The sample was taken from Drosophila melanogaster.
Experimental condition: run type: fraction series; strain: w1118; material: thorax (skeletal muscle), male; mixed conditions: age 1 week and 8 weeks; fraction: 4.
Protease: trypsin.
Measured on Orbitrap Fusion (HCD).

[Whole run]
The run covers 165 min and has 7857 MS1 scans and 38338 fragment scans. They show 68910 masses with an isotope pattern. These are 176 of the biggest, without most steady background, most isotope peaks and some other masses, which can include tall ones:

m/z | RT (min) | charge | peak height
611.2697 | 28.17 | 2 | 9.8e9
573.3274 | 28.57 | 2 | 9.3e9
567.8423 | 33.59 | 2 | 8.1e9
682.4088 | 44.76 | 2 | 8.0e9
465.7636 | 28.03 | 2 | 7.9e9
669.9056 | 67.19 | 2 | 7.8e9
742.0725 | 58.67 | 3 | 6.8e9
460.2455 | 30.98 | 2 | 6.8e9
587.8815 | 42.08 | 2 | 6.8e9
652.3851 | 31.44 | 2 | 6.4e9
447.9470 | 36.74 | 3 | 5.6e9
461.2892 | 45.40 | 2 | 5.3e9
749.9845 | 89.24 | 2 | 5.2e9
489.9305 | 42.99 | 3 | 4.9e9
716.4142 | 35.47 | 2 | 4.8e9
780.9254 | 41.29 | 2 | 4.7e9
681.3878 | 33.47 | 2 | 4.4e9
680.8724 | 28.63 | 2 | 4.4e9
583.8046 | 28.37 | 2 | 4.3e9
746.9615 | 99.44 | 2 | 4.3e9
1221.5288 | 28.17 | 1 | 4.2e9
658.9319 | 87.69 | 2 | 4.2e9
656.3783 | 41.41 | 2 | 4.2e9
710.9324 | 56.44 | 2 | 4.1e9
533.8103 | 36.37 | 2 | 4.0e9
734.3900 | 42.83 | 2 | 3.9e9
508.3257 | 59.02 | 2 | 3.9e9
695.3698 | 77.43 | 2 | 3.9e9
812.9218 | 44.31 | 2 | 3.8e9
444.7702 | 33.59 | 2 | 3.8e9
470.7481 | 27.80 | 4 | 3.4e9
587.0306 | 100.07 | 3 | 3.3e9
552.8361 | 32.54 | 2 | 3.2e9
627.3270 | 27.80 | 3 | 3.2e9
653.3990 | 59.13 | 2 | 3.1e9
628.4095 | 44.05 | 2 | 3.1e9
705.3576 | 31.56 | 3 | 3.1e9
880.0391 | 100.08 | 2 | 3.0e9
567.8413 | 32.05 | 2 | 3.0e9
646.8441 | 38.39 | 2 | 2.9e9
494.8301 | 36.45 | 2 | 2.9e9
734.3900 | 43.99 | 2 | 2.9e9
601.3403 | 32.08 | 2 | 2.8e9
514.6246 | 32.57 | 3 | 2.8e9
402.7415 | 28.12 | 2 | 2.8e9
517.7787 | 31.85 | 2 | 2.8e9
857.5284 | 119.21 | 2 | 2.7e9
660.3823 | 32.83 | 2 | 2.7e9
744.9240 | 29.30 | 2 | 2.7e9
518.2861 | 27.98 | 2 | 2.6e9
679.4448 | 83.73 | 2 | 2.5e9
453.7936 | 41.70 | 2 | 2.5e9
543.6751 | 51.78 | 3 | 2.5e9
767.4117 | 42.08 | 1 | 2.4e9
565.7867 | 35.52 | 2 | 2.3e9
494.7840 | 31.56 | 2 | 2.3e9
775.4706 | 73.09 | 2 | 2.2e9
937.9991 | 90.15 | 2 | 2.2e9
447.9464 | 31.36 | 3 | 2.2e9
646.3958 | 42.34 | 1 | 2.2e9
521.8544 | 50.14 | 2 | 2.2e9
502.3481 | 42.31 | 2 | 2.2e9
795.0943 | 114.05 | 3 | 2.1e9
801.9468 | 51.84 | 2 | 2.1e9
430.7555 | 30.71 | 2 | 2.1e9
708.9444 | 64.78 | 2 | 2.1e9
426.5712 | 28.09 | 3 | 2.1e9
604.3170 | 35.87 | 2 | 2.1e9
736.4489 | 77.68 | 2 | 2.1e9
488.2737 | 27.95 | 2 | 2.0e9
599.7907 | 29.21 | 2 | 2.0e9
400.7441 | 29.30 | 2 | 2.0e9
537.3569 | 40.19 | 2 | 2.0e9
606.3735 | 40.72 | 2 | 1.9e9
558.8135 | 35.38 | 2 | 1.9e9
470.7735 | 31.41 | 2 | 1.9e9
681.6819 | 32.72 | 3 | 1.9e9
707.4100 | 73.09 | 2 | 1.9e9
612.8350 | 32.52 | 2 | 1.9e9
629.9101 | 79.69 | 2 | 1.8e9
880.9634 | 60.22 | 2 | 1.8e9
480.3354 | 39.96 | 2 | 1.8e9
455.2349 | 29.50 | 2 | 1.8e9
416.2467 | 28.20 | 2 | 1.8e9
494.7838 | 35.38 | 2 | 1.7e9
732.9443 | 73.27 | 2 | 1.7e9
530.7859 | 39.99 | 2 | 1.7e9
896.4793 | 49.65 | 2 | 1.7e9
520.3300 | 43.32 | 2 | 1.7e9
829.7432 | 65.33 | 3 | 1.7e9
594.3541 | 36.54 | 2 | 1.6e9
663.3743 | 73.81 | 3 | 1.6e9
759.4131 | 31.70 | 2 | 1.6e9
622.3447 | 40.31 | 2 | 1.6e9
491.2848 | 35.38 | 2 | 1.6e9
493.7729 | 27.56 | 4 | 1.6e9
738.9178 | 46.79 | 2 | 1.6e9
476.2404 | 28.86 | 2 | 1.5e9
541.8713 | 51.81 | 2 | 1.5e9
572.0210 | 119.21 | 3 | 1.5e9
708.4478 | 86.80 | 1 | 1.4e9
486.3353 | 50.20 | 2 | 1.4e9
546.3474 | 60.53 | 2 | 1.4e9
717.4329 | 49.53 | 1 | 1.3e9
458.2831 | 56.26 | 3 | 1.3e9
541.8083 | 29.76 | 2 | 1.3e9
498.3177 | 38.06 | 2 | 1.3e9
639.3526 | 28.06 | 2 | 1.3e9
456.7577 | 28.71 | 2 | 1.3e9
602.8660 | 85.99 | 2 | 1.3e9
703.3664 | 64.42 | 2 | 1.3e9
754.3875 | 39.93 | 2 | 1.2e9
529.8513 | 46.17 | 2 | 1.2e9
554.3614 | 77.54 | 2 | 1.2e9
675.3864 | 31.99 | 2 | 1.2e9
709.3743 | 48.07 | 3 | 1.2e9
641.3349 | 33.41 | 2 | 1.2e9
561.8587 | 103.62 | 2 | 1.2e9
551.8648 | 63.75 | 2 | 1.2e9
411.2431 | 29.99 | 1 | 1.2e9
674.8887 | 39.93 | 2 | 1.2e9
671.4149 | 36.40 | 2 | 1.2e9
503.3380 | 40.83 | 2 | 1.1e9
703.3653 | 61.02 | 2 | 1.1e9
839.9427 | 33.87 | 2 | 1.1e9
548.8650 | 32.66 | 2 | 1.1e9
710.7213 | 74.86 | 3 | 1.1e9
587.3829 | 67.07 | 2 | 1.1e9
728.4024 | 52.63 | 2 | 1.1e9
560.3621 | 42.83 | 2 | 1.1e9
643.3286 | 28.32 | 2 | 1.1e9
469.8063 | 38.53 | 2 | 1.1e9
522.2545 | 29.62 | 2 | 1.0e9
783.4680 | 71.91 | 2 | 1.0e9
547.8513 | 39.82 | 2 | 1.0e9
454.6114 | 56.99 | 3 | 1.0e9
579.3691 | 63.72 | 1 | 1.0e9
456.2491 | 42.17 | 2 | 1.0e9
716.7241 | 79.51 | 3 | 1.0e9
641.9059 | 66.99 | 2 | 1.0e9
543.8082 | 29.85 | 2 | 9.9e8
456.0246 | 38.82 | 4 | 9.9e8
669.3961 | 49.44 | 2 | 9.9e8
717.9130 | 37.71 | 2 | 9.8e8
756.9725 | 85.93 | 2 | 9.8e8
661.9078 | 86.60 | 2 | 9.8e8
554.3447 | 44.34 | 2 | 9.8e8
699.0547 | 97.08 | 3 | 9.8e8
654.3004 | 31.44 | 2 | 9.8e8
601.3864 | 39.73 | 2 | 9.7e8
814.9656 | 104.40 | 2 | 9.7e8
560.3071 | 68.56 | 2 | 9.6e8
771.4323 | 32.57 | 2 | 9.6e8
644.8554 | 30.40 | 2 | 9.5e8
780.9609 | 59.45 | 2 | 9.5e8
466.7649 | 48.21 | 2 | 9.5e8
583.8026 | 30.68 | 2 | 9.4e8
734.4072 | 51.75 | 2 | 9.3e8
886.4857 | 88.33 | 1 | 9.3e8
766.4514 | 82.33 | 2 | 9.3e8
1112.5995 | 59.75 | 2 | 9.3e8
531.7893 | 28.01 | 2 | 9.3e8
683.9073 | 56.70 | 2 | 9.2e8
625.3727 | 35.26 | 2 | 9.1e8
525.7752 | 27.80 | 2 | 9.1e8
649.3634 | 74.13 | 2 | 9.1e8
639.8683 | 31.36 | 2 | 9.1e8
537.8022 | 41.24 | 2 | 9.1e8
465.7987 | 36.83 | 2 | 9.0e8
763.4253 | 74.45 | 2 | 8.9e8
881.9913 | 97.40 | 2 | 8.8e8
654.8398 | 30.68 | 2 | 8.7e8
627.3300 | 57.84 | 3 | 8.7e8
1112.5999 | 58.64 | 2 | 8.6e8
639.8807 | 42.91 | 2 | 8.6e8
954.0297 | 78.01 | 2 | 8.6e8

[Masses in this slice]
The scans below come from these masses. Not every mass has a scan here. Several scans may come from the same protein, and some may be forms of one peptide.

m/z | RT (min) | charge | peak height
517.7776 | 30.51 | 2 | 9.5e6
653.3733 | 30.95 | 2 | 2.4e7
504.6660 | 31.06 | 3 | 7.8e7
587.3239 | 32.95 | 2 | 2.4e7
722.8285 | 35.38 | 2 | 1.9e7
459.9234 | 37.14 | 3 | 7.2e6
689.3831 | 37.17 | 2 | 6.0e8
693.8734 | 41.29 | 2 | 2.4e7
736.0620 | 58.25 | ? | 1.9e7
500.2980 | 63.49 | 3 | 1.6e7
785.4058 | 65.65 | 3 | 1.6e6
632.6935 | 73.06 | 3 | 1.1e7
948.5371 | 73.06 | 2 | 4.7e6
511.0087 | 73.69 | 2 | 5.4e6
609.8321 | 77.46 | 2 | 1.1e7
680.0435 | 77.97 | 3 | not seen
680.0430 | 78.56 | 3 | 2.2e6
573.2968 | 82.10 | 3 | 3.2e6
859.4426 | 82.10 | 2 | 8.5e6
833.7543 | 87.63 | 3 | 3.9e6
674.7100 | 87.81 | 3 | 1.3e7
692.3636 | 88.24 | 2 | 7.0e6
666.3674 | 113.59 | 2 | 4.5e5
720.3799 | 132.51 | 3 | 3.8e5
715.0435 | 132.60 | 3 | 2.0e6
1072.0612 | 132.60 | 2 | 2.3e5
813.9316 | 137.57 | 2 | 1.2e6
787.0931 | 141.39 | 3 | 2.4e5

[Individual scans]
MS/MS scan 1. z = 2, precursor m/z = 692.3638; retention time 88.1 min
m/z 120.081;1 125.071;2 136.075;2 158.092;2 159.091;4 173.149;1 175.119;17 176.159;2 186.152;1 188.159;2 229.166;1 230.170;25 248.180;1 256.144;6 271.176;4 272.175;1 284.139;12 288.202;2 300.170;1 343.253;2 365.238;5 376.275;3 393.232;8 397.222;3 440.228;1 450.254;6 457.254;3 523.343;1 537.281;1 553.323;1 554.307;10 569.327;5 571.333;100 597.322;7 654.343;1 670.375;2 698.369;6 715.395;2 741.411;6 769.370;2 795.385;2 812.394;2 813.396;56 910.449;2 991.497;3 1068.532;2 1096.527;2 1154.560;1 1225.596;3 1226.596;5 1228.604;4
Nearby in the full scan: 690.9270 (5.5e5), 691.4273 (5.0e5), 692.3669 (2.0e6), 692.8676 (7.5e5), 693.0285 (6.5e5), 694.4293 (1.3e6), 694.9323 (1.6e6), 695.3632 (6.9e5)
Explained peaks: y1 = 175.119; y2 = 288.202; y4 = 571.333; y8 = 991.497; b1 = 393.232; b2 = 450.254; b3 = 597.322; b4 = 698.369; b5 = 813.396; b6 = 910.449; b7 = 1096.527; y1-NH3 = 158.092; y2-NH3 = 271.176; y3-NH3 = 457.254; y4-H2O = 553.323; y4-NH3 = 554.307; b5-H2O = 795.385; a1 = 365.238; a3 = 569.327; a4 = 670.375; a7 = 1068.532; internal PW-CO = 256.144; internal WL-CO = 272.175; internal PW = 284.139; internal WL = 300.170; internal PWL = 397.222; imm. F = 120.081; imm. Y = 136.075; imm. W = 159.091; intact tag = 230.170
Top hit: (tmt)-YGFTDPWLR [99%]

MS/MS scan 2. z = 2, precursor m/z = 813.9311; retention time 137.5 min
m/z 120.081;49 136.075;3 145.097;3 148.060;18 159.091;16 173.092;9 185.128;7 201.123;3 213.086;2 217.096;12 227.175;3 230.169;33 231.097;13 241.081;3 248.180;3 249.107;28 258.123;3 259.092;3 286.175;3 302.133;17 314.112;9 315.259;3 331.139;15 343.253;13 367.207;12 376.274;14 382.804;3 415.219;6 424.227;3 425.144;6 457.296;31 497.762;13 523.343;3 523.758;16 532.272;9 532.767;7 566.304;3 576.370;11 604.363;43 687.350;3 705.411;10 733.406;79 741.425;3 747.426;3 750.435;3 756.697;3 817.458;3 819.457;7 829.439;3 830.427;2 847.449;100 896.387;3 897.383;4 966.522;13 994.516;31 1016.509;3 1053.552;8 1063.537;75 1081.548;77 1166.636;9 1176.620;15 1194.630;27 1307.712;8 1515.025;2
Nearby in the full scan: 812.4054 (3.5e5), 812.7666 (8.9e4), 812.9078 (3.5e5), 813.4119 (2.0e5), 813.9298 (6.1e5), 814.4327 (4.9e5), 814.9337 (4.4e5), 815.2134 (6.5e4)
Explained peaks: y1 = 148.060; y2 = 249.107; b1 = 343.253; b2 = 457.296; b3 = 604.363; b4 = 733.406; b5 = 847.449; b6 = 994.516; b7 = 1081.548; b8 = 1194.630; b9 = 1307.712; y2-H2O = 231.097; y3-H2O = 302.133; y4-H2O = 415.219; b5-H2O = 829.439; b5-NH3 = 830.427; b7-H2O = 1063.537; b8-H2O = 1176.620; a1 = 315.259; a3 = 576.370; a4 = 705.411; a5 = 819.457; a6 = 966.522; a7 = 1053.552; a8 = 1166.636; internal AT-CO = 145.097; internal AT = 173.092; internal LA = 185.128; internal SL = 201.123; internal LL = 227.175; internal LAT = 286.175; imm. F = 120.081; intact tag = 230.169
Top hit: (tmt)-LNFENFSLLATE [99%]

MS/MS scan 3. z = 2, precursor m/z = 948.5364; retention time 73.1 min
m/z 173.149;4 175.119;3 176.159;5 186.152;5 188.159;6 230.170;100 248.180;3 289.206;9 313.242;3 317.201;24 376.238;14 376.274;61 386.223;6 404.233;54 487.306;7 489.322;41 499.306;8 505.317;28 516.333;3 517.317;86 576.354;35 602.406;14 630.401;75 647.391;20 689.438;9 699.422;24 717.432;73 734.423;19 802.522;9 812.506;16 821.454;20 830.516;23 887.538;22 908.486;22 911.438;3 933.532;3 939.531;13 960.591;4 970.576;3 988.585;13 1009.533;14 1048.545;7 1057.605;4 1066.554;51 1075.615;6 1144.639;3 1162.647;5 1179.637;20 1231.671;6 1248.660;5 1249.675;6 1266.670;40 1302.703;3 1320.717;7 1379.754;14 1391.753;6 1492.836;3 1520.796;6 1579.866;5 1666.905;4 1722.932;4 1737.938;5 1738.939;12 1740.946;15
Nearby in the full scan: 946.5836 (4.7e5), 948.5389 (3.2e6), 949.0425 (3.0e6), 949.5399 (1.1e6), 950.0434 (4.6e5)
Explained peaks: y1 = 376.274; y2 = 505.317; y3 = 576.354; y4 = 647.391; y5 = 734.423; y6 = 821.454; y7 = 908.486; y8 = 1009.533; y9 = 1066.554; y10 = 1179.637; y11 = 1266.670; y12 = 1379.754; y13 = 1492.836; y14 = 1579.866; b1 = 317.201; b2 = 404.233; b3 = 517.317; b4 = 630.401; b5 = 717.432; b6 = 830.516; b7 = 887.538; b8 = 988.585; b9 = 1075.615; b10 = 1162.647; b11 = 1249.675; b12 = 1320.717; b13 = 1391.753; b14 = 1520.796; y2-H2O = 487.306; y9-H2O = 1048.545; y11-H2O = 1248.660; b2-H2O = 386.223; b3-H2O = 499.306; b5-H2O = 699.422; b6-H2O = 812.506; b8-H2O = 970.576; b9-H2O = 1057.605; b10-H2O = 1144.639; b11-H2O = 1231.671; b12-H2O = 1302.703; a1 = 289.206; a2 = 376.238; a3 = 489.322; a4 = 602.406; a5 = 689.438; a6 = 802.522; a8 = 960.591; parent-H2O^2 = 939.531; intact tag = 230.170
Top hit: (tmt)-SSLLSLGTSSSAAEK(tmt) [99%]

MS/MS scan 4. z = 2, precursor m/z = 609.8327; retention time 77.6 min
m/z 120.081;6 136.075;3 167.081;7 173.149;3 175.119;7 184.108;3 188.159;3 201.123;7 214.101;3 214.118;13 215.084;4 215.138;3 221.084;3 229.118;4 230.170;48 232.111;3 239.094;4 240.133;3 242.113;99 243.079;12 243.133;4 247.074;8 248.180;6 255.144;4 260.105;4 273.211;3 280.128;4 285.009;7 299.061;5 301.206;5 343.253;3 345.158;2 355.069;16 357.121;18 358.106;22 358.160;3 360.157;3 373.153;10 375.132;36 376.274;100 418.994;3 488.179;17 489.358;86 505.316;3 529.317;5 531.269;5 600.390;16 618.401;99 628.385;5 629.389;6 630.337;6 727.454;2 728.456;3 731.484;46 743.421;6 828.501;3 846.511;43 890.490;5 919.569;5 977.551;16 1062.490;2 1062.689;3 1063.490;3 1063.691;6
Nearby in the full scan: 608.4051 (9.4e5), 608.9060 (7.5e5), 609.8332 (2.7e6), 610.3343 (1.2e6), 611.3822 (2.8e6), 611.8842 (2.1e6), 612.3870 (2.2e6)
Explained peaks: y1 = 376.274; y2 = 489.358; y3 = 618.401; y4 = 731.484; y5 = 846.511; y6 = 977.551; b2 = 242.113; b3 = 373.153; b4 = 488.179; y3-H2O = 600.390; y5-H2O = 828.501; a2 = 214.118; a3 = 345.158; internal DI-CO = 201.123; internal IE-CO = 215.138; internal DI = 229.118; internal QM-CO = 232.111; internal IE = 243.133; internal MD = 247.074; internal QM = 260.105; internal DIE = 358.160; internal MDI = 360.157; internal QMD = 375.132; intact tag = 230.170
Top hit: (ac)-AQMDIELK(tmt) [99%]

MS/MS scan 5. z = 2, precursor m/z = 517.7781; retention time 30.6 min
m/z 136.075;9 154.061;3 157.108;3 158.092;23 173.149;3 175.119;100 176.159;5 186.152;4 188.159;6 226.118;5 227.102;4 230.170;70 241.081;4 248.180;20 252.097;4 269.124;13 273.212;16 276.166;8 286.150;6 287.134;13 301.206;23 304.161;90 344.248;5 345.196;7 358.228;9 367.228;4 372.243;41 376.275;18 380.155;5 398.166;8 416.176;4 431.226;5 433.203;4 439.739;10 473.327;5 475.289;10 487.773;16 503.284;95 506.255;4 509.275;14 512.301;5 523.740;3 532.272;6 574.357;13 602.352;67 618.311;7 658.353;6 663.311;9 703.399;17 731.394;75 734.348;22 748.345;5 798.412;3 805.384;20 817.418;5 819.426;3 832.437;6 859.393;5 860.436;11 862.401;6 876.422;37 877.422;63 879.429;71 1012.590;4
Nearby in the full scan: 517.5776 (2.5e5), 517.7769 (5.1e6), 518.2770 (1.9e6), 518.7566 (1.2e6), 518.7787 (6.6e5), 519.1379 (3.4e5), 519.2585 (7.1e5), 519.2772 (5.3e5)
Explained peaks: y1 = 175.119; y2 = 304.161; y3 = 433.203; y4 = 532.272; y5 = 663.311; y6 = 734.348; b1 = 301.206; b2 = 372.243; b3 = 503.284; b4 = 602.352; b5 = 731.394; b6 = 860.436; y1-H2O = 157.108; y1-NH3 = 158.092; y2-H2O = 286.150; y2-NH3 = 287.134; y3-NH3 = 416.176; a1 = 273.212; a2 = 344.248; a3 = 475.289; a4 = 574.357; a5 = 703.399; a6 = 832.437; intact tag = 230.170
Top hit: (tmt)-AAMVEER [99%]

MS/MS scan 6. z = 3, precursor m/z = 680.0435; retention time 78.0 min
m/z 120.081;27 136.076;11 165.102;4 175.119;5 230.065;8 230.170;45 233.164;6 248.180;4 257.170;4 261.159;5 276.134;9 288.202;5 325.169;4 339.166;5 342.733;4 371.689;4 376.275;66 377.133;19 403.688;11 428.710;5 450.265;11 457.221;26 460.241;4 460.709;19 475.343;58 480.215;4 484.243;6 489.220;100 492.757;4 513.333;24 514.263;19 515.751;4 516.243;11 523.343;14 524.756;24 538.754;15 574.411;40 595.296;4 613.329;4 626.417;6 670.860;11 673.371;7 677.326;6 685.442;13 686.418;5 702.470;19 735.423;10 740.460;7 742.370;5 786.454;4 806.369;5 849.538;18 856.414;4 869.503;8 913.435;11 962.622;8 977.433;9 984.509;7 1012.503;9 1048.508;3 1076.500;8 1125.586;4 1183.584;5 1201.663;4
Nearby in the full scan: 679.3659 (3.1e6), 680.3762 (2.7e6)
Explained peaks: y1 = 376.275; y2 = 475.343; y3 = 574.411; y4 = 702.470; y5 = 849.538; y6 = 962.622; b2 = 514.263; b3 = 677.326; b3^2 = 339.166; b4 = 806.369; b4^2 = 403.688; b5^2 = 460.709; b6 = 977.433; b6^2 = 489.220; b7 = 1076.500; b7^2 = 538.754; b8^2 = 595.296; y4-NH3 = 685.442; b2-CH4SO = 450.265; b3-CH4SO = 613.329; b4-CH4SO = 742.370; b5-CH4SO = 856.414; b6-CH4SO = 913.435; b6-H2O^2 = 480.215; b7-CH4SO = 1012.503; b8-CH4SO = 1125.586; a7 = 1048.508; internal LF-CO = 233.164; internal LF = 261.159; internal FQ = 276.134; imm. F = 120.081; imm. Y = 136.076; intact tag = 230.170
Top hit: (tmt)-M(ox)HYENGVLFQVVK(tmt) [99%]

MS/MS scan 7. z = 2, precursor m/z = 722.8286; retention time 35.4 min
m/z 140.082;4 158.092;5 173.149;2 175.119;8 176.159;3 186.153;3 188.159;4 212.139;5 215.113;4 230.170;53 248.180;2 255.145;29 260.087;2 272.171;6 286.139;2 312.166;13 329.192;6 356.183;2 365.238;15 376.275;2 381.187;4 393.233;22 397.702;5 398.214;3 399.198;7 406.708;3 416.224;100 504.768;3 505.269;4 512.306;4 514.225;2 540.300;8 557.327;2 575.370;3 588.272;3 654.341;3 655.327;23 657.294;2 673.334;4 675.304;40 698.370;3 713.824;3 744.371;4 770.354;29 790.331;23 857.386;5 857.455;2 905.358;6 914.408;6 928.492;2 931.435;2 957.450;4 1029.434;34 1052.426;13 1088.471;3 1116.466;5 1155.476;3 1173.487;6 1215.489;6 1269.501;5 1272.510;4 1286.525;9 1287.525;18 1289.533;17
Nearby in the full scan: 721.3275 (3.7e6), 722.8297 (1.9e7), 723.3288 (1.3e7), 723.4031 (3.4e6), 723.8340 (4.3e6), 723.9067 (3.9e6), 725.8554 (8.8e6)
Explained peaks: y1 = 175.119; y2 = 272.171; y3 = 329.192; y4 = 416.224; y6 = 588.272; y7 = 675.304; y8 = 790.331; y9 = 905.358; y10 = 1052.426; b1 = 393.233; b2 = 540.300; b3 = 655.327; b4 = 770.354; b5 = 857.386; b6 = 914.408; b7 = 1029.434; b8 = 1116.466; b9 = 1173.487; y1-NH3 = 158.092; y2-NH3 = 255.145; y3-NH3 = 312.166; y4-H2O = 398.214; y4-NH3 = 399.198; y5-NH3 = 514.225; y7-H2O = 657.294; b9-H2O = 1155.476; a1 = 365.238; a2 = 512.306; a8 = 1088.471; parent-H2O^2 = 713.824; internal DSG = 260.087; intact tag = 230.170
Top hit: (tmt)-YFDDSGDSGPR [99%]

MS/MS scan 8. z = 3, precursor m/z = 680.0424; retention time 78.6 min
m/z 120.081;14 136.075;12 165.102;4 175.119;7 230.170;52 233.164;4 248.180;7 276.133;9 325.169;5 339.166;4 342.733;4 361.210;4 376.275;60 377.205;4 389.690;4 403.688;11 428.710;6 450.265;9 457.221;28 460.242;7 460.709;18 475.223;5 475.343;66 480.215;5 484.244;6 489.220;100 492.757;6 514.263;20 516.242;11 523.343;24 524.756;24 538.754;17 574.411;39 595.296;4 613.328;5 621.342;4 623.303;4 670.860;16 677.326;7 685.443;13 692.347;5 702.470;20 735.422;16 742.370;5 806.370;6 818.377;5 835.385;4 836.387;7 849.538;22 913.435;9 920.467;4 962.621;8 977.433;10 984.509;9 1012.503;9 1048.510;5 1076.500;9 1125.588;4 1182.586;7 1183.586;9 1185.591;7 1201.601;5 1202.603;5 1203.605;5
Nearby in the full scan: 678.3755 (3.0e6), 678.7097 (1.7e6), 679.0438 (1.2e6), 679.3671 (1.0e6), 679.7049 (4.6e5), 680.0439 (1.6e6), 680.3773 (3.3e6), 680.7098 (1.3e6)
The same precursor as scan 6. Shared peaks include that scan's b7^2, b8^2, y1, y2, y3, y4, y5 and y6.
Explained peaks: y1 = 376.275; y2 = 475.343; y3 = 574.411; y4 = 702.470; y5 = 849.538; y6 = 962.621; b1 = 377.205; b2 = 514.263; b3 = 677.326; b3^2 = 339.166; b4 = 806.370; b4^2 = 403.688; b5^2 = 460.709; b6 = 977.433; b6^2 = 489.220; b7 = 1076.500; b7^2 = 538.754; b8^2 = 595.296; y4-NH3 = 685.443; b2-CH4SO = 450.265; b3-CH4SO = 613.328; b4-CH4SO = 742.370; b6-CH4SO = 913.435; b6-H2O^2 = 480.215; b7-CH4SO = 1012.503; b8-CH4SO = 1125.588; a7 = 1048.510; internal FQ = 276.133; imm. F = 120.081; imm. Y = 136.075; intact tag = 230.170
Top hit: (tmt)-M(ox)HYENGVLFQVVK(tmt) [99%]

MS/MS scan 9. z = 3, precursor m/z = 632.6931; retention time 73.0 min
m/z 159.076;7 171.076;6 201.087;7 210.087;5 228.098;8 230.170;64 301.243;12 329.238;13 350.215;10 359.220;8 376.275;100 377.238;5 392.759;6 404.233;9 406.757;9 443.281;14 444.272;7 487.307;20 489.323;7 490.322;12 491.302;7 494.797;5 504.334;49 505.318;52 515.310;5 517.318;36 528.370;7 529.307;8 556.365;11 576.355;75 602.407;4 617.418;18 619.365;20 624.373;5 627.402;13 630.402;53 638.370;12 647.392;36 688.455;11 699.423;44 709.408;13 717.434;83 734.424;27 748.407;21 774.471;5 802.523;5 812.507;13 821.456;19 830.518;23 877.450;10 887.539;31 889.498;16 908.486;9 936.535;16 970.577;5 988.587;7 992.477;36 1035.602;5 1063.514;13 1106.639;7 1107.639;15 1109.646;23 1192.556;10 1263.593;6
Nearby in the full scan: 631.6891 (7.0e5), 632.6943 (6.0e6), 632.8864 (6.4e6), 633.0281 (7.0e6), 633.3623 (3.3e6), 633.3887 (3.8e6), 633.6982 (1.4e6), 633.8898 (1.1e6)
The same neutral mass as scan 3, at another charge and at about the same time. The peaks in common include scan 3's b8, y1, y2, y3, y4, y5, y6 and y7.
Explained peaks: y1 = 376.275; y2 = 505.318; y3 = 576.355; y4 = 647.392; y5 = 734.424; y6 = 821.456; y7 = 908.486; b2 = 404.233; b3 = 517.318; b4 = 630.402; b5 = 717.434; b6 = 830.518; b7 = 887.539; b8 = 988.587; y2-H2O = 487.307; b5-H2O = 699.423; b6-H2O = 812.507; b8-H2O = 970.577; a3 = 489.323; a4 = 602.407; a6 = 802.523; internal GT = 159.076; internal AE = 201.087; intact tag = 230.170
Top hit: (tmt)-SSLLSLGTSSSAAEK(tmt) [99%]

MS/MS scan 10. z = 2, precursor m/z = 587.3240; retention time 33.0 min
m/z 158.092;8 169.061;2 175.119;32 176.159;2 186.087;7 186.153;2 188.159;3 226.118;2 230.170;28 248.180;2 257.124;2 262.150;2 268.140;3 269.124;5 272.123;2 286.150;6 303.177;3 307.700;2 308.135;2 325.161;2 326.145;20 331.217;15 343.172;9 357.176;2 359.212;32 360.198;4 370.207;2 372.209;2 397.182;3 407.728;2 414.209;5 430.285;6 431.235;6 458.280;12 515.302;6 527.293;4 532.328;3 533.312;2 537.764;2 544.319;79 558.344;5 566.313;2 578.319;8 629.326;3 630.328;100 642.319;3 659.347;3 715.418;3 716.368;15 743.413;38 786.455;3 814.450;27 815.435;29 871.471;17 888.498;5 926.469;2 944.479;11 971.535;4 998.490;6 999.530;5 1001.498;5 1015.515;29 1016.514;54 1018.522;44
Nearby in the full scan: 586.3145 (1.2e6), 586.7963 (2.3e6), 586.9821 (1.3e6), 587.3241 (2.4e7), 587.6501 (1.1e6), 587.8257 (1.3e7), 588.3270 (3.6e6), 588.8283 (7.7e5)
Explained peaks: y1 = 175.119; y2 = 303.177; y3 = 360.198; y4 = 431.235; y5 = 544.319; y6 = 659.347; y7 = 716.368; y8 = 815.435; b1 = 359.212; b2 = 458.280; b3 = 515.302; b4 = 630.328; b5 = 743.413; b6 = 814.450; b7 = 871.471; b8 = 999.530; y1-NH3 = 158.092; y2-NH3 = 286.150; y3-NH3 = 343.172; y4-NH3 = 414.209; y5-NH3 = 527.293; y6-NH3 = 642.319; a1 = 331.217; a2 = 430.285; a5 = 715.418; a6 = 786.455; a8 = 971.535; parent-H2O^2 = 578.319; internal GQ = 186.087; internal AGQ = 257.124; internal VGD = 272.123; internal GDLA = 357.176; internal LAGQ = 370.207; intact tag = 230.170
Top hit: (tmt)-EVGDLAGQR [99%]

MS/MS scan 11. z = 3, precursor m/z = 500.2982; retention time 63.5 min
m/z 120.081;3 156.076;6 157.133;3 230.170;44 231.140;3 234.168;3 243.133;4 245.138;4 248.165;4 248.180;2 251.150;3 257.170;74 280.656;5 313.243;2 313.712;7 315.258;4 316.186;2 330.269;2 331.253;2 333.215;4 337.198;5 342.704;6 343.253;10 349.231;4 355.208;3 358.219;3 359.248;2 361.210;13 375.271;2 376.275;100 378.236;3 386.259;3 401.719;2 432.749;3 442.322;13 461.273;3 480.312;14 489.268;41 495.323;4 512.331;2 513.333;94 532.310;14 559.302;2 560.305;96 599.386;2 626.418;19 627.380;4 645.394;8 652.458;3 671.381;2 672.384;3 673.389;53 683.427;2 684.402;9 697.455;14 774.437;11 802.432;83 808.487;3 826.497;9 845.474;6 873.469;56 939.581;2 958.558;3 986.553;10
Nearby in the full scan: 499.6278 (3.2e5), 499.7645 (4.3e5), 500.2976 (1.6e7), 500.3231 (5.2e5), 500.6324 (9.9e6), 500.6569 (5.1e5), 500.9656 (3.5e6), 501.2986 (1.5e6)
Explained peaks: y1 = 376.275; y2 = 513.333; y2^2 = 257.170; y3 = 626.418; y3^2 = 313.712; y4 = 697.455; y4^2 = 349.231; y5 = 826.497; y6 = 939.581; b1 = 361.210; b2 = 489.268; b3 = 560.305; b4 = 673.389; b5 = 802.432; b6 = 873.469; b7 = 986.553; y1-NH3 = 359.248; y2-H2O = 495.323; y5-H2O = 808.487; a1 = 333.215; a2 = 461.273; a3 = 532.310; a4 = 645.394; a5 = 774.437; a6 = 845.474; a7 = 958.558; internal LE = 243.133; internal LH = 251.150; intact tag = 230.170
Top hit: (tmt)-MQALEALHK(tmt) [99%]

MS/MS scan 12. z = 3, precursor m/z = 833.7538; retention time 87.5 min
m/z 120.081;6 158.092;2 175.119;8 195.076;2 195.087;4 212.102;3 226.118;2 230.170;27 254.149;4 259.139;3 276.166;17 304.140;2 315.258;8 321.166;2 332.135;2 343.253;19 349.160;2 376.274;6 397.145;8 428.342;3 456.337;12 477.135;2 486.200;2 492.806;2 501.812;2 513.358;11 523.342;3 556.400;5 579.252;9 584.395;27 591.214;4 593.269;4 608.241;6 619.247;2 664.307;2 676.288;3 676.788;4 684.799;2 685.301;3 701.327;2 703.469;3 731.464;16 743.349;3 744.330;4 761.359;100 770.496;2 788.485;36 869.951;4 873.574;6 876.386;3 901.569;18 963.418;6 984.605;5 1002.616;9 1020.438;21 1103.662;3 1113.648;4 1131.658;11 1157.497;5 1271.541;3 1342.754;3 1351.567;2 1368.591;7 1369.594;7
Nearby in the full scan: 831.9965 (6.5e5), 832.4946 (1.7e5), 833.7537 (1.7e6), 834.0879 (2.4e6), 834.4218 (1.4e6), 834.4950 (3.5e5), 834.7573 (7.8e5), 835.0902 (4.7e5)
Explained peaks: y1 = 175.119; y2 = 276.166; y5 = 593.269; y6 = 664.307; y7 = 761.359; y8 = 876.386; y9 = 963.418; y10 = 1020.438; y11 = 1157.497; y11^2 = 579.252; y12 = 1271.541; y13 = 1368.591; y13^2 = 684.799; b1 = 343.253; b2 = 456.337; b3 = 513.358; b4 = 584.395; b5 = 731.464; b6 = 788.485; b7 = 901.569; b8 = 1002.616; b9 = 1131.658; b11 = 1342.754; b15^2 = 869.951; y1-NH3 = 158.092; y2-NH3 = 259.139; y7-H2O = 743.349; y7-NH3 = 744.330; y13-NH3 = 1351.567; y13-NH3^2 = 676.288; b8-H2O = 984.605; b9-H2O = 1113.648; a1 = 315.258; a2 = 428.342; a4 = 556.400; a5 = 703.469; a7 = 873.574; a9 = 1103.662; internal HG = 195.087; internal PN = 212.102; internal PAG = 226.118; internal PNH = 349.160; internal HGSD = 397.145; internal PAGME = 486.200; internal PNHGSD = 608.241; imm. F = 120.081; intact tag = 230.170; y13-NH3^2 13C = 676.788; y13^2 13C = 685.301; y13 13C = 1369.594
Top hit: (tmt)-LIGAFGLTEPNHGSDPAGMETR [99%]

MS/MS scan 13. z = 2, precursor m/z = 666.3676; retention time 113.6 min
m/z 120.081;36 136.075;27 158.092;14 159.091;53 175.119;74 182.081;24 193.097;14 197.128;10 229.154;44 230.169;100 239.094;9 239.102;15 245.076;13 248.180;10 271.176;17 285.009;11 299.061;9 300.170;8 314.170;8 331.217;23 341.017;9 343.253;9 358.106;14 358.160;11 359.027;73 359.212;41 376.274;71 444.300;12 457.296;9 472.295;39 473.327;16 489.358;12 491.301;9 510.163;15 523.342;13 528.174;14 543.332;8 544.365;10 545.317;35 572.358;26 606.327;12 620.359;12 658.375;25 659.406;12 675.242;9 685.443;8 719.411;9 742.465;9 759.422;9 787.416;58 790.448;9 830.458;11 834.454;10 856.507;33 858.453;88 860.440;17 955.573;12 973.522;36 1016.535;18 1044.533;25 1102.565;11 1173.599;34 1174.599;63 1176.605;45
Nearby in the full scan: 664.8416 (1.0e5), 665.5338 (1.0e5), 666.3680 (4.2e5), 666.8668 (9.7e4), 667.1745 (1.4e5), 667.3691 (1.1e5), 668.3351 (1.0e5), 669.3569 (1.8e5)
Explained peaks: y1 = 175.119; y4 = 545.317; y6 = 860.440; y7 = 973.522; b1 = 359.212; b2 = 472.295; b3 = 658.375; b4 = 787.416; b5 = 858.453; b6 = 1044.533; y1-NH3 = 158.092; y2-NH3 = 271.176; a1 = 331.217; a2 = 444.300; a4 = 759.422; a5 = 830.458; a6 = 1016.535; imm. W = 159.091; intact tag = 230.169
Top hit: (tmt)-ELWEAWLR [99%]

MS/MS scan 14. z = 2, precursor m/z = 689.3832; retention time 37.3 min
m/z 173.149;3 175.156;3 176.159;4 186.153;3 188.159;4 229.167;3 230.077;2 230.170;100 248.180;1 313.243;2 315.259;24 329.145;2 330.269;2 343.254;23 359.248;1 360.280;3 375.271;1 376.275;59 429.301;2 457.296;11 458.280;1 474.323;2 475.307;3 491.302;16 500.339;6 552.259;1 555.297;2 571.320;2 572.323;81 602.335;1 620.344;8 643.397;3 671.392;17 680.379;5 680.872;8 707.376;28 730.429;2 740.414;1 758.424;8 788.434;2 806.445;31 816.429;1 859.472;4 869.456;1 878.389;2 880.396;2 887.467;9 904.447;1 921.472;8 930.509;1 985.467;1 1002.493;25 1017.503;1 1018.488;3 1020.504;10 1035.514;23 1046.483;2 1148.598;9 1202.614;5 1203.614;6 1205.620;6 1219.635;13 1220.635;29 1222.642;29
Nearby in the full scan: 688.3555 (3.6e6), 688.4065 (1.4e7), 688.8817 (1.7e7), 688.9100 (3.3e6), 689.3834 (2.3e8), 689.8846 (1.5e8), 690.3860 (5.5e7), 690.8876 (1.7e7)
Explained peaks: y1 = 376.275; y2 = 491.302; y3 = 620.344; y4 = 707.376; y5 = 806.445; y6 = 921.472; y7 = 1035.514; b1 = 343.254; b2 = 457.296; b3 = 572.323; b4 = 671.392; b5 = 758.424; b6 = 887.467; b7 = 1002.493; y1-NH3 = 359.248; y3-H2O = 602.335; y5-H2O = 788.434; y6-NH3 = 904.447; y7-H2O = 1017.503; y7-NH3 = 1018.488; b3-NH3 = 555.297; b5-H2O = 740.414; b6-H2O = 869.456; b7-NH3 = 985.467; a1 = 315.259; a2 = 429.301; a4 = 643.397; a5 = 730.429; a6 = 859.472; parent-H2O^2 = 680.379; parent-NH3^2 = 680.872; internal ND = 230.077; internal NDV = 329.145; intact tag = 230.170
Top hit: (tmt)-INDVSEDK(tmt) [99%]

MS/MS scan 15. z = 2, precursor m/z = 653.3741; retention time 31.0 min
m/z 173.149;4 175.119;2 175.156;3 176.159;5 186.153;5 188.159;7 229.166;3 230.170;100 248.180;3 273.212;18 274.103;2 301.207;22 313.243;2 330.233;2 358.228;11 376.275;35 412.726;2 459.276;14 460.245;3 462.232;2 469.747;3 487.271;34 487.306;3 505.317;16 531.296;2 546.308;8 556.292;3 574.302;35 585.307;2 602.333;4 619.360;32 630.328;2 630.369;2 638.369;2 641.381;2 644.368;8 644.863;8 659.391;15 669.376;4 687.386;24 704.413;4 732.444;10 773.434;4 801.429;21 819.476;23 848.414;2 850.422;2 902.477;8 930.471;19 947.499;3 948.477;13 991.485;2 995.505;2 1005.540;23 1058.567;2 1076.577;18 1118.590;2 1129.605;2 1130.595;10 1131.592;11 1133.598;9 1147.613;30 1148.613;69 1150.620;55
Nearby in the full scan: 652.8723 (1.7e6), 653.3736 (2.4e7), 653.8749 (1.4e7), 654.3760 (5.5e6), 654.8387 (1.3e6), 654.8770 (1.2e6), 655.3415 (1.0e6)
Explained peaks: y1 = 376.275; y2 = 505.317; y3 = 619.360; y4 = 732.444; y5 = 819.476; y7 = 1005.540; b1 = 301.207; b2 = 358.228; b3 = 487.271; b4 = 574.302; b5 = 687.386; b6 = 801.429; b7 = 930.471; y2-H2O = 487.306; y3-NH3 = 602.333; b4-H2O = 556.292; b5-H2O = 669.376; a1 = 273.212; a2 = 330.233; a3 = 459.276; a4 = 546.308; a5 = 659.391; a6 = 773.434; a7 = 902.477; parent-H2O^2 = 644.368; parent-NH3^2 = 644.863; internal GES = 274.103; intact tag = 230.170
Top hit: (tmt)-AGESINEK(tmt) [99%]

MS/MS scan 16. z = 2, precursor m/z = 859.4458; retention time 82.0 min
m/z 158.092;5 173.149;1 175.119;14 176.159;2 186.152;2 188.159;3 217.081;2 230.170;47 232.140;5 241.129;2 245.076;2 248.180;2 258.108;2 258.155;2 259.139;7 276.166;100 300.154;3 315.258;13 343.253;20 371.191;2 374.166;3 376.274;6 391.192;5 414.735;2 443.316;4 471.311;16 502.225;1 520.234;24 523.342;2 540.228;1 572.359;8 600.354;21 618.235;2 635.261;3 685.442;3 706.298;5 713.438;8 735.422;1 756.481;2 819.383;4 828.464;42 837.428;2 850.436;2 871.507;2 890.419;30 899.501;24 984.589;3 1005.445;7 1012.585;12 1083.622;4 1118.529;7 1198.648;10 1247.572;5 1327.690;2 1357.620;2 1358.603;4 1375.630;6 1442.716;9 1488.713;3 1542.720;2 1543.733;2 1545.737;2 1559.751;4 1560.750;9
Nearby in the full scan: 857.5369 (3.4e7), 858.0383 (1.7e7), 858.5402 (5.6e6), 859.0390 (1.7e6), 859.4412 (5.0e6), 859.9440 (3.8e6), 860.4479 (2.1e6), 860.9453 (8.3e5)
Explained peaks: y1 = 175.119; y2 = 276.166; y3 = 391.192; y4 = 520.234; y5 = 635.261; y6 = 706.298; y7 = 819.383; y8 = 890.419; y9 = 1005.445; y10 = 1118.529; y11 = 1247.572; y12 = 1375.630; b1 = 343.253; b2 = 471.311; b3 = 600.354; b4 = 713.438; b5 = 828.464; b6 = 899.501; b7 = 1012.585; b8 = 1083.622; b9 = 1198.648; b10 = 1327.690; b11 = 1442.716; y1-NH3 = 158.092; y2-H2O = 258.155; y2-NH3 = 259.139; y3-NH3 = 374.166; y4-H2O = 502.225; y5-NH3 = 618.235; y12-H2O = 1357.620; y12-NH3 = 1358.603; a1 = 315.258; a2 = 443.316; a3 = 572.359; a4 = 685.442; a6 = 871.507; a7 = 984.589; parent-H2O^2 = 850.436; internal DT = 217.081; internal DE = 245.076; internal QE = 258.108; internal LDA = 300.154; internal QEL = 371.191; intact tag = 230.170
Top hit: (tmt)-LQELDALADEDTR [99%]

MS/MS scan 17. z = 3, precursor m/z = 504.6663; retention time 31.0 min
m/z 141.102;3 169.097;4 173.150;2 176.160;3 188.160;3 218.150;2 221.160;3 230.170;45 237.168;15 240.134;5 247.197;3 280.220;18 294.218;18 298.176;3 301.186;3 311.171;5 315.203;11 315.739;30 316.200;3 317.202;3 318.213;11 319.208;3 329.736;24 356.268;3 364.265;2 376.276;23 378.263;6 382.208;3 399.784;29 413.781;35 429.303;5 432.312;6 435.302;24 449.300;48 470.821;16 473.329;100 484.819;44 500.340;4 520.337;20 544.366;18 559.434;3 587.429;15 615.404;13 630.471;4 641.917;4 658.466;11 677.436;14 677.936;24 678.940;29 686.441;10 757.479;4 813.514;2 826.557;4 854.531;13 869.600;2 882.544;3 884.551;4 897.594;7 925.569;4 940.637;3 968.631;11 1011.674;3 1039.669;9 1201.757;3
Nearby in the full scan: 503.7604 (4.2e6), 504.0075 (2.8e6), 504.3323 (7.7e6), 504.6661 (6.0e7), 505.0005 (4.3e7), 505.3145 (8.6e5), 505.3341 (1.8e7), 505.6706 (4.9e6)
Explained peaks: y1 = 376.276; y2 = 473.329; y2^2 = 237.168; y3 = 544.366; y4 = 615.404; y5 = 686.441; y6 = 757.479; y7 = 854.531; y8 = 925.569; b1 = 587.429; b1^2 = 294.218; b2 = 658.466; b2^2 = 329.736; b3^2 = 378.263; b4 = 826.557; b4^2 = 413.781; b5 = 897.594; b5^2 = 449.300; b6 = 968.631; b6^2 = 484.819; b7 = 1039.669; b7^2 = 520.337; a1 = 559.434; a2 = 630.471; a5 = 869.600; a6 = 940.637; a7 = 1011.674; internal AP-CO = 141.102; internal AP = 169.097; internal APA = 240.134; internal APAA = 311.171; internal PAAAA = 382.208; intact tag = 230.170
Top hit: (tmt)-K(tmt)APAAAAPK(tmt) [99%]

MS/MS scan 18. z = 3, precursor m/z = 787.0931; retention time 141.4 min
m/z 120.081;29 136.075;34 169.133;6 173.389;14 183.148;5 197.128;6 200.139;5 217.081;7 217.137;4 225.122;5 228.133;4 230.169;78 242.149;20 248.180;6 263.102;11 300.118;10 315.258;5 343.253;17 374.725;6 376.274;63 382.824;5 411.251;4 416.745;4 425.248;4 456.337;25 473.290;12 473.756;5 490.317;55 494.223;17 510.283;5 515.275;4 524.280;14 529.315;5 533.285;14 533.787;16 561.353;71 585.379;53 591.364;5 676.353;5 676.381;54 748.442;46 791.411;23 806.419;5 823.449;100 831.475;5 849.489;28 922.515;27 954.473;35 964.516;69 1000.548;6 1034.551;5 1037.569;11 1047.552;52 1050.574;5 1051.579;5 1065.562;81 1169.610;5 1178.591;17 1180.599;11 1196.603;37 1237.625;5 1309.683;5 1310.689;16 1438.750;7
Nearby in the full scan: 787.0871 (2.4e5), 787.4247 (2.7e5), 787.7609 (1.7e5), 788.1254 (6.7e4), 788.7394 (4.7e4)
Explained peaks: y1 = 376.274; y2 = 490.317; y3 = 561.353; y4 = 676.381; y5 = 823.449; y6 = 922.515; y7 = 1050.574; y12^2 = 806.419; b1 = 343.253; b2 = 456.337; b3 = 585.379; b4 = 748.442; b5 = 849.489; b6 = 964.516; b7 = 1065.562; b8 = 1196.603; b9 = 1309.683; y2-NH3 = 473.290; b5-H2O = 831.475; b7-H2O = 1047.552; b8-H2O = 1178.591; a1 = 315.258; a7 = 1037.569; internal QV-CO = 200.139; internal TD = 217.081; internal QV = 228.133; internal LQ = 242.149; internal FD = 263.102; imm. F = 120.081; imm. Y = 136.075; intact tag = 230.169; y7 13C = 1051.579
Top hit: (tmt)-LIEYTDTMLQVFDANK(tmt) [99%]

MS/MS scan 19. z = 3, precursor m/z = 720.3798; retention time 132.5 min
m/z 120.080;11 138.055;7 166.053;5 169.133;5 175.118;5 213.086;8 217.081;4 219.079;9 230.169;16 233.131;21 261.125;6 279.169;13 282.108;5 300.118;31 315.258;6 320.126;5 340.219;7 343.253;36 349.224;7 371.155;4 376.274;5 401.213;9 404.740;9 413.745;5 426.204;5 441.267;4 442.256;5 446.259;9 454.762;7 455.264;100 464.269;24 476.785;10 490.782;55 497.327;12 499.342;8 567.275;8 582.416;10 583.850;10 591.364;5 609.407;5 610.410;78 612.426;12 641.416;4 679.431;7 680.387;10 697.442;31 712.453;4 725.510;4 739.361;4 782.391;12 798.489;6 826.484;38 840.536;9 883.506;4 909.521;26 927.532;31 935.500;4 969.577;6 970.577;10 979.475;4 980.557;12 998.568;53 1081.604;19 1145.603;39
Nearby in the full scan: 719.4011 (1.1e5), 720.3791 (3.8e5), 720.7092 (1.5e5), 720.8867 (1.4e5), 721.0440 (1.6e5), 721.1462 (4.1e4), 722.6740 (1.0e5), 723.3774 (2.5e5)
Explained peaks: y1 = 175.118; y3 = 401.213; y6 = 782.391; b1 = 343.253; b3 = 499.342; b4 = 612.426; b5 = 725.510; b6 = 840.536; b7 = 969.577; y4-NH3^2 = 261.125; y8-CH4SO = 979.475; a1 = 315.258; imm. F = 120.080; intact tag = 230.169
Top hit: (tmt)-LGVLIDEFNM(ox)PFHPER [90%]

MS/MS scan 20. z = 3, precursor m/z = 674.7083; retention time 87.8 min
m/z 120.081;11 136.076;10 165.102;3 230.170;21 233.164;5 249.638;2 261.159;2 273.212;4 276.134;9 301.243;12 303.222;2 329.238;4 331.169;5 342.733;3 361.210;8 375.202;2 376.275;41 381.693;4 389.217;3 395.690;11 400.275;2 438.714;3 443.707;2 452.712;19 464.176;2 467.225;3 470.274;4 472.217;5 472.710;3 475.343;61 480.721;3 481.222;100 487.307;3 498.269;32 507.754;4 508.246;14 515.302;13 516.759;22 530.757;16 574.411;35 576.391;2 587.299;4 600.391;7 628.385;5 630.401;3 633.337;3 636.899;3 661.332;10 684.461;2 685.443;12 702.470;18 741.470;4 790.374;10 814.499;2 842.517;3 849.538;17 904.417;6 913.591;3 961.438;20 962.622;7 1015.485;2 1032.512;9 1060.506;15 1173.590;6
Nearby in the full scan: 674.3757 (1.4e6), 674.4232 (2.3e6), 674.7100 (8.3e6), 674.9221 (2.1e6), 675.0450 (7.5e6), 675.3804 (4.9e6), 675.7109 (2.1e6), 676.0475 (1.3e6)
Against scan 8, the neutral mass is about 16.00 Da lighter. The peaks in common include that scan's y1, y2, y3, y4, y5 and y6. Shifted by that mass, divided by the ion's charge: that scan's b1 to 361.210, b2 to 498.269, b3 to 661.332, b3^2 to 331.169, b4 to 790.374.
Explained peaks: y1 = 376.275; y2 = 475.343; y3 = 574.411; y4 = 702.470; y5 = 849.538; y6 = 962.622; b1 = 361.210; b2 = 498.269; b2^2 = 249.638; b3 = 661.332; b3^2 = 331.169; b4 = 790.374; b4^2 = 395.690; b5 = 904.417; b5^2 = 452.712; b6 = 961.438; b6^2 = 481.222; b7 = 1060.506; b7^2 = 530.757; b8 = 1173.590; b8^2 = 587.299; y4-H2O = 684.461; y4-NH3 = 685.443; b5-H2O^2 = 443.707; b6-H2O^2 = 472.217; b6-NH3^2 = 472.710; a2 = 470.274; a3 = 633.337; a7 = 1032.512; internal LF-CO = 233.164; internal LF = 261.159; internal FQ = 276.134; internal FQV = 375.202; internal LFQ = 389.217; internal YENG = 464.176; imm. F = 120.081; imm. Y = 136.076; intact tag = 230.170
Top hit: (tmt)-MHYENGVLFQVVK(tmt) [90%]

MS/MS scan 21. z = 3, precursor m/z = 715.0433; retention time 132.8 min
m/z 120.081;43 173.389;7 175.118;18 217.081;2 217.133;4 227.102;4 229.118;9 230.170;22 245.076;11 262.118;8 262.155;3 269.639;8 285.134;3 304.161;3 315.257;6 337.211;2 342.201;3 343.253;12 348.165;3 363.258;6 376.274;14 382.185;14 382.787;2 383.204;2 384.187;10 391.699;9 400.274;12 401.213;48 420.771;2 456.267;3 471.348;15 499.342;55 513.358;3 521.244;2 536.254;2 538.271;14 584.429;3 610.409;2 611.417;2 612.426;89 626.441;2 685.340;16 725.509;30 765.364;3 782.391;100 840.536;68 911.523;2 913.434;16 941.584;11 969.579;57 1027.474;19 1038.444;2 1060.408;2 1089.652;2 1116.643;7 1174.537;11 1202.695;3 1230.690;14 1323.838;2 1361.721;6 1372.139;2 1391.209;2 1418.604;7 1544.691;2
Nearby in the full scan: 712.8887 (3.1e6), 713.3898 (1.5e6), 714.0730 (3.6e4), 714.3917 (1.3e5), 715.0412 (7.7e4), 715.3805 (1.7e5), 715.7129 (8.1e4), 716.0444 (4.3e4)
Compared with scan 19, this peptide measures about 16.01 Da lighter. Shared peaks include scan 19's b3, b4, b5, b6, b7, y1, y3 and y6.
Explained peaks: y1 = 175.118; y2 = 304.161; y3 = 401.213; y4 = 538.271; y4^2 = 269.639; y5 = 685.340; y6 = 782.391; y6^2 = 391.699; y7 = 913.434; y8 = 1027.474; y9 = 1174.537; y11 = 1418.604; b1 = 343.253; b2 = 400.274; b3 = 499.342; b4 = 612.426; b5 = 725.509; b6 = 840.536; b7 = 969.579; b8 = 1116.643; b9 = 1230.690; b10 = 1361.721; y3-H2O = 383.204; y3-NH3 = 384.187; y4-NH3 = 521.244; y6-NH3 = 765.364; a1 = 315.257; a3 = 471.348; a4 = 584.429; a7 = 941.584; a9 = 1202.695; internal DE-CO = 217.081; internal PE = 227.102; internal ID = 229.118; internal DE = 245.076; internal FN = 262.118; internal FH = 285.134; internal LID = 342.201; internal PFH = 382.185; imm. F = 120.081; intact tag = 230.170
Top hit: (tmt)-LGVLIDEFNMPFHPER [99%]

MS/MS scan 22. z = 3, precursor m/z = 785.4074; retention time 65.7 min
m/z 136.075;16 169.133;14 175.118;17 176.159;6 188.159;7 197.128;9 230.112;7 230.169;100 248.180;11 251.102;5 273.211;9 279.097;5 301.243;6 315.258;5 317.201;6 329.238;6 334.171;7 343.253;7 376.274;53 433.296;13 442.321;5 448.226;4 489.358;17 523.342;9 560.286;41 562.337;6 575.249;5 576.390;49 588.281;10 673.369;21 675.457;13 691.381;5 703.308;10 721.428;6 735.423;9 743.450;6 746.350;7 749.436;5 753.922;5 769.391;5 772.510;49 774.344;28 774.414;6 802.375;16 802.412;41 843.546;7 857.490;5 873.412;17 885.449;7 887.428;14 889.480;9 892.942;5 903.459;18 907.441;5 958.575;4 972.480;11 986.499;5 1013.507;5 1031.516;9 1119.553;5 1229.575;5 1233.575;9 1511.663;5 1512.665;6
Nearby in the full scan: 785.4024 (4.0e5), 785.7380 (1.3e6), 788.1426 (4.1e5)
Explained peaks: y1 = 376.274; y2 = 489.358; y3 = 576.390; y4 = 675.457; y5 = 772.510; y6 = 843.546; y7 = 958.575; b1 = 317.201; b3 = 560.286; b4 = 673.369; b5 = 802.412; b6 = 903.459; b7 = 1031.516; b9 = 1233.575; b11 = 1511.663; b6-H2O = 885.449; b7-H2O = 1013.507; a5 = 774.414; internal PV-CO = 169.133; internal PV = 197.128; internal TQ = 230.112; internal DY-CO = 251.102; internal DY = 279.097; imm. Y = 136.075; intact tag = 230.169; b11 13C = 1512.665
Top hit: (tmt)-SQDLETQSDYDAPVSLK(tmt) [99%]

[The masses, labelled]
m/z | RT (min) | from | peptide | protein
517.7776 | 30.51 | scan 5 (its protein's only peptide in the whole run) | (tmt)-AAMVEER | mim (rests on one peptide)
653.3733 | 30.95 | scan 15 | (tmt)-AGESINEK(tmt) | Cip4-RB
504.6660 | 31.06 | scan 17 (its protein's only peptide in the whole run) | (tmt)-K(tmt)APAAAAPK(tmt) | RpL22 (rests on one peptide)
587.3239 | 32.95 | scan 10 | (tmt)-EVGDLAGQR | Cip4-RB
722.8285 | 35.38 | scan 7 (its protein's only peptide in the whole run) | (tmt)-YFDDSGDSGPR | CG33090 (rests on one peptide)
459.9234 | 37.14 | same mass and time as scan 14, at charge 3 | (tmt)-INDVSEDK(tmt) | Cbp53E
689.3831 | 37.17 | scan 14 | (tmt)-INDVSEDK(tmt) | Cbp53E
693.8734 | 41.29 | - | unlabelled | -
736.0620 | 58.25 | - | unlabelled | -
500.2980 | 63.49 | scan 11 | (tmt)-MQALEALHK(tmt) | DCTN2-p50
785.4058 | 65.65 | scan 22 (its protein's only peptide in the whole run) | (tmt)-SQDLETQSDYDAPVSLK(tmt) | Slc45-1 (rests on one peptide)
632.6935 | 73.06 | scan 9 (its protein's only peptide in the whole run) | (tmt)-SSLLSLGTSSSAAEK(tmt) | Uncharacterized protein, isoform D (M9PCE3) (rests on one peptide)
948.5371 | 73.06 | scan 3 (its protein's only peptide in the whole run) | (tmt)-SSLLSLGTSSSAAEK(tmt) | Uncharacterized protein, isoform D (M9PCE3) (rests on one peptide)
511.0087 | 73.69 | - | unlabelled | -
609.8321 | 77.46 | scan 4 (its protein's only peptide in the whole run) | (ac)-AQMDIELK(tmt) | Pfdn1 (rests on one peptide)
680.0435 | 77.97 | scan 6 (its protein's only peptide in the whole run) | (tmt)-M(ox)HYENGVLFQVVK(tmt) | GstE13 (rests on one peptide)
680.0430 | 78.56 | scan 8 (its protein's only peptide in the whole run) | (tmt)-M(ox)HYENGVLFQVVK(tmt) | GstE13 (rests on one peptide)
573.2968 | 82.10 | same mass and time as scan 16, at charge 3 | (tmt)-LQELDALADEDTR | 4'-phosphopantetheine phosphatase (Q8MRA2)
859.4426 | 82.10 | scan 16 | (tmt)-LQELDALADEDTR | 4'-phosphopantetheine phosphatase (Q8MRA2)
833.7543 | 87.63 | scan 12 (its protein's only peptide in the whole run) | (tmt)-LIGAFGLTEPNHGSDPAGMETR | glutaryl-CoA dehydrogenase (ETF) (Q9VMC6) (rests on one peptide)
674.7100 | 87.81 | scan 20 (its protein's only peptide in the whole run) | (tmt)-MHYENGVLFQVVK(tmt) | GstE13 (rests on one peptide)
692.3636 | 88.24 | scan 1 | (tmt)-YGFTDPWLR | 4'-phosphopantetheine phosphatase (Q8MRA2)
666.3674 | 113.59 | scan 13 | (tmt)-ELWEAWLR | Stim
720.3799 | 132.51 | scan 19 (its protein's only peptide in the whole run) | (tmt)-LGVLIDEFNM(ox)PFHPER | Marf (rests on one peptide)
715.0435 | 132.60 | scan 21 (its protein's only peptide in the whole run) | (tmt)-LGVLIDEFNMPFHPER | Marf (rests on one peptide)
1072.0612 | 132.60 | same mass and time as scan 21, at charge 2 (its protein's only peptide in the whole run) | (tmt)-LGVLIDEFNMPFHPER | Marf (rests on one peptide)
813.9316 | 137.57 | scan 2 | (tmt)-LNFENFSLLATE | Stim
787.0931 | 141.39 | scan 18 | (tmt)-LIEYTDTMLQVFDANK(tmt) | Cbp53E

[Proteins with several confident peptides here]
- Scans 1 and 16: 2 peptides of 4'-phosphopantetheine phosphatase (CG5828, Q8MRA2). These scans cover residues 130-138 and 155-167 of its 389 residues.
- Scans 2 and 13: 2 peptides of Stromal interaction molecule homolog (Stim, P83094). These scans cover residues 200-207 and 559-570 of its 570 residues.
- Scans 10 and 15: 2 peptides of MIP16046p (Cip4-RB, D5SHU5). These scans cover residues 131-139 and 307-314 of its 668 residues.
- Scans 14 and 18: 2 peptides of Calbindin-32 (Cbp53E, P41044). These scans cover residues 170-193 of its 310 residues.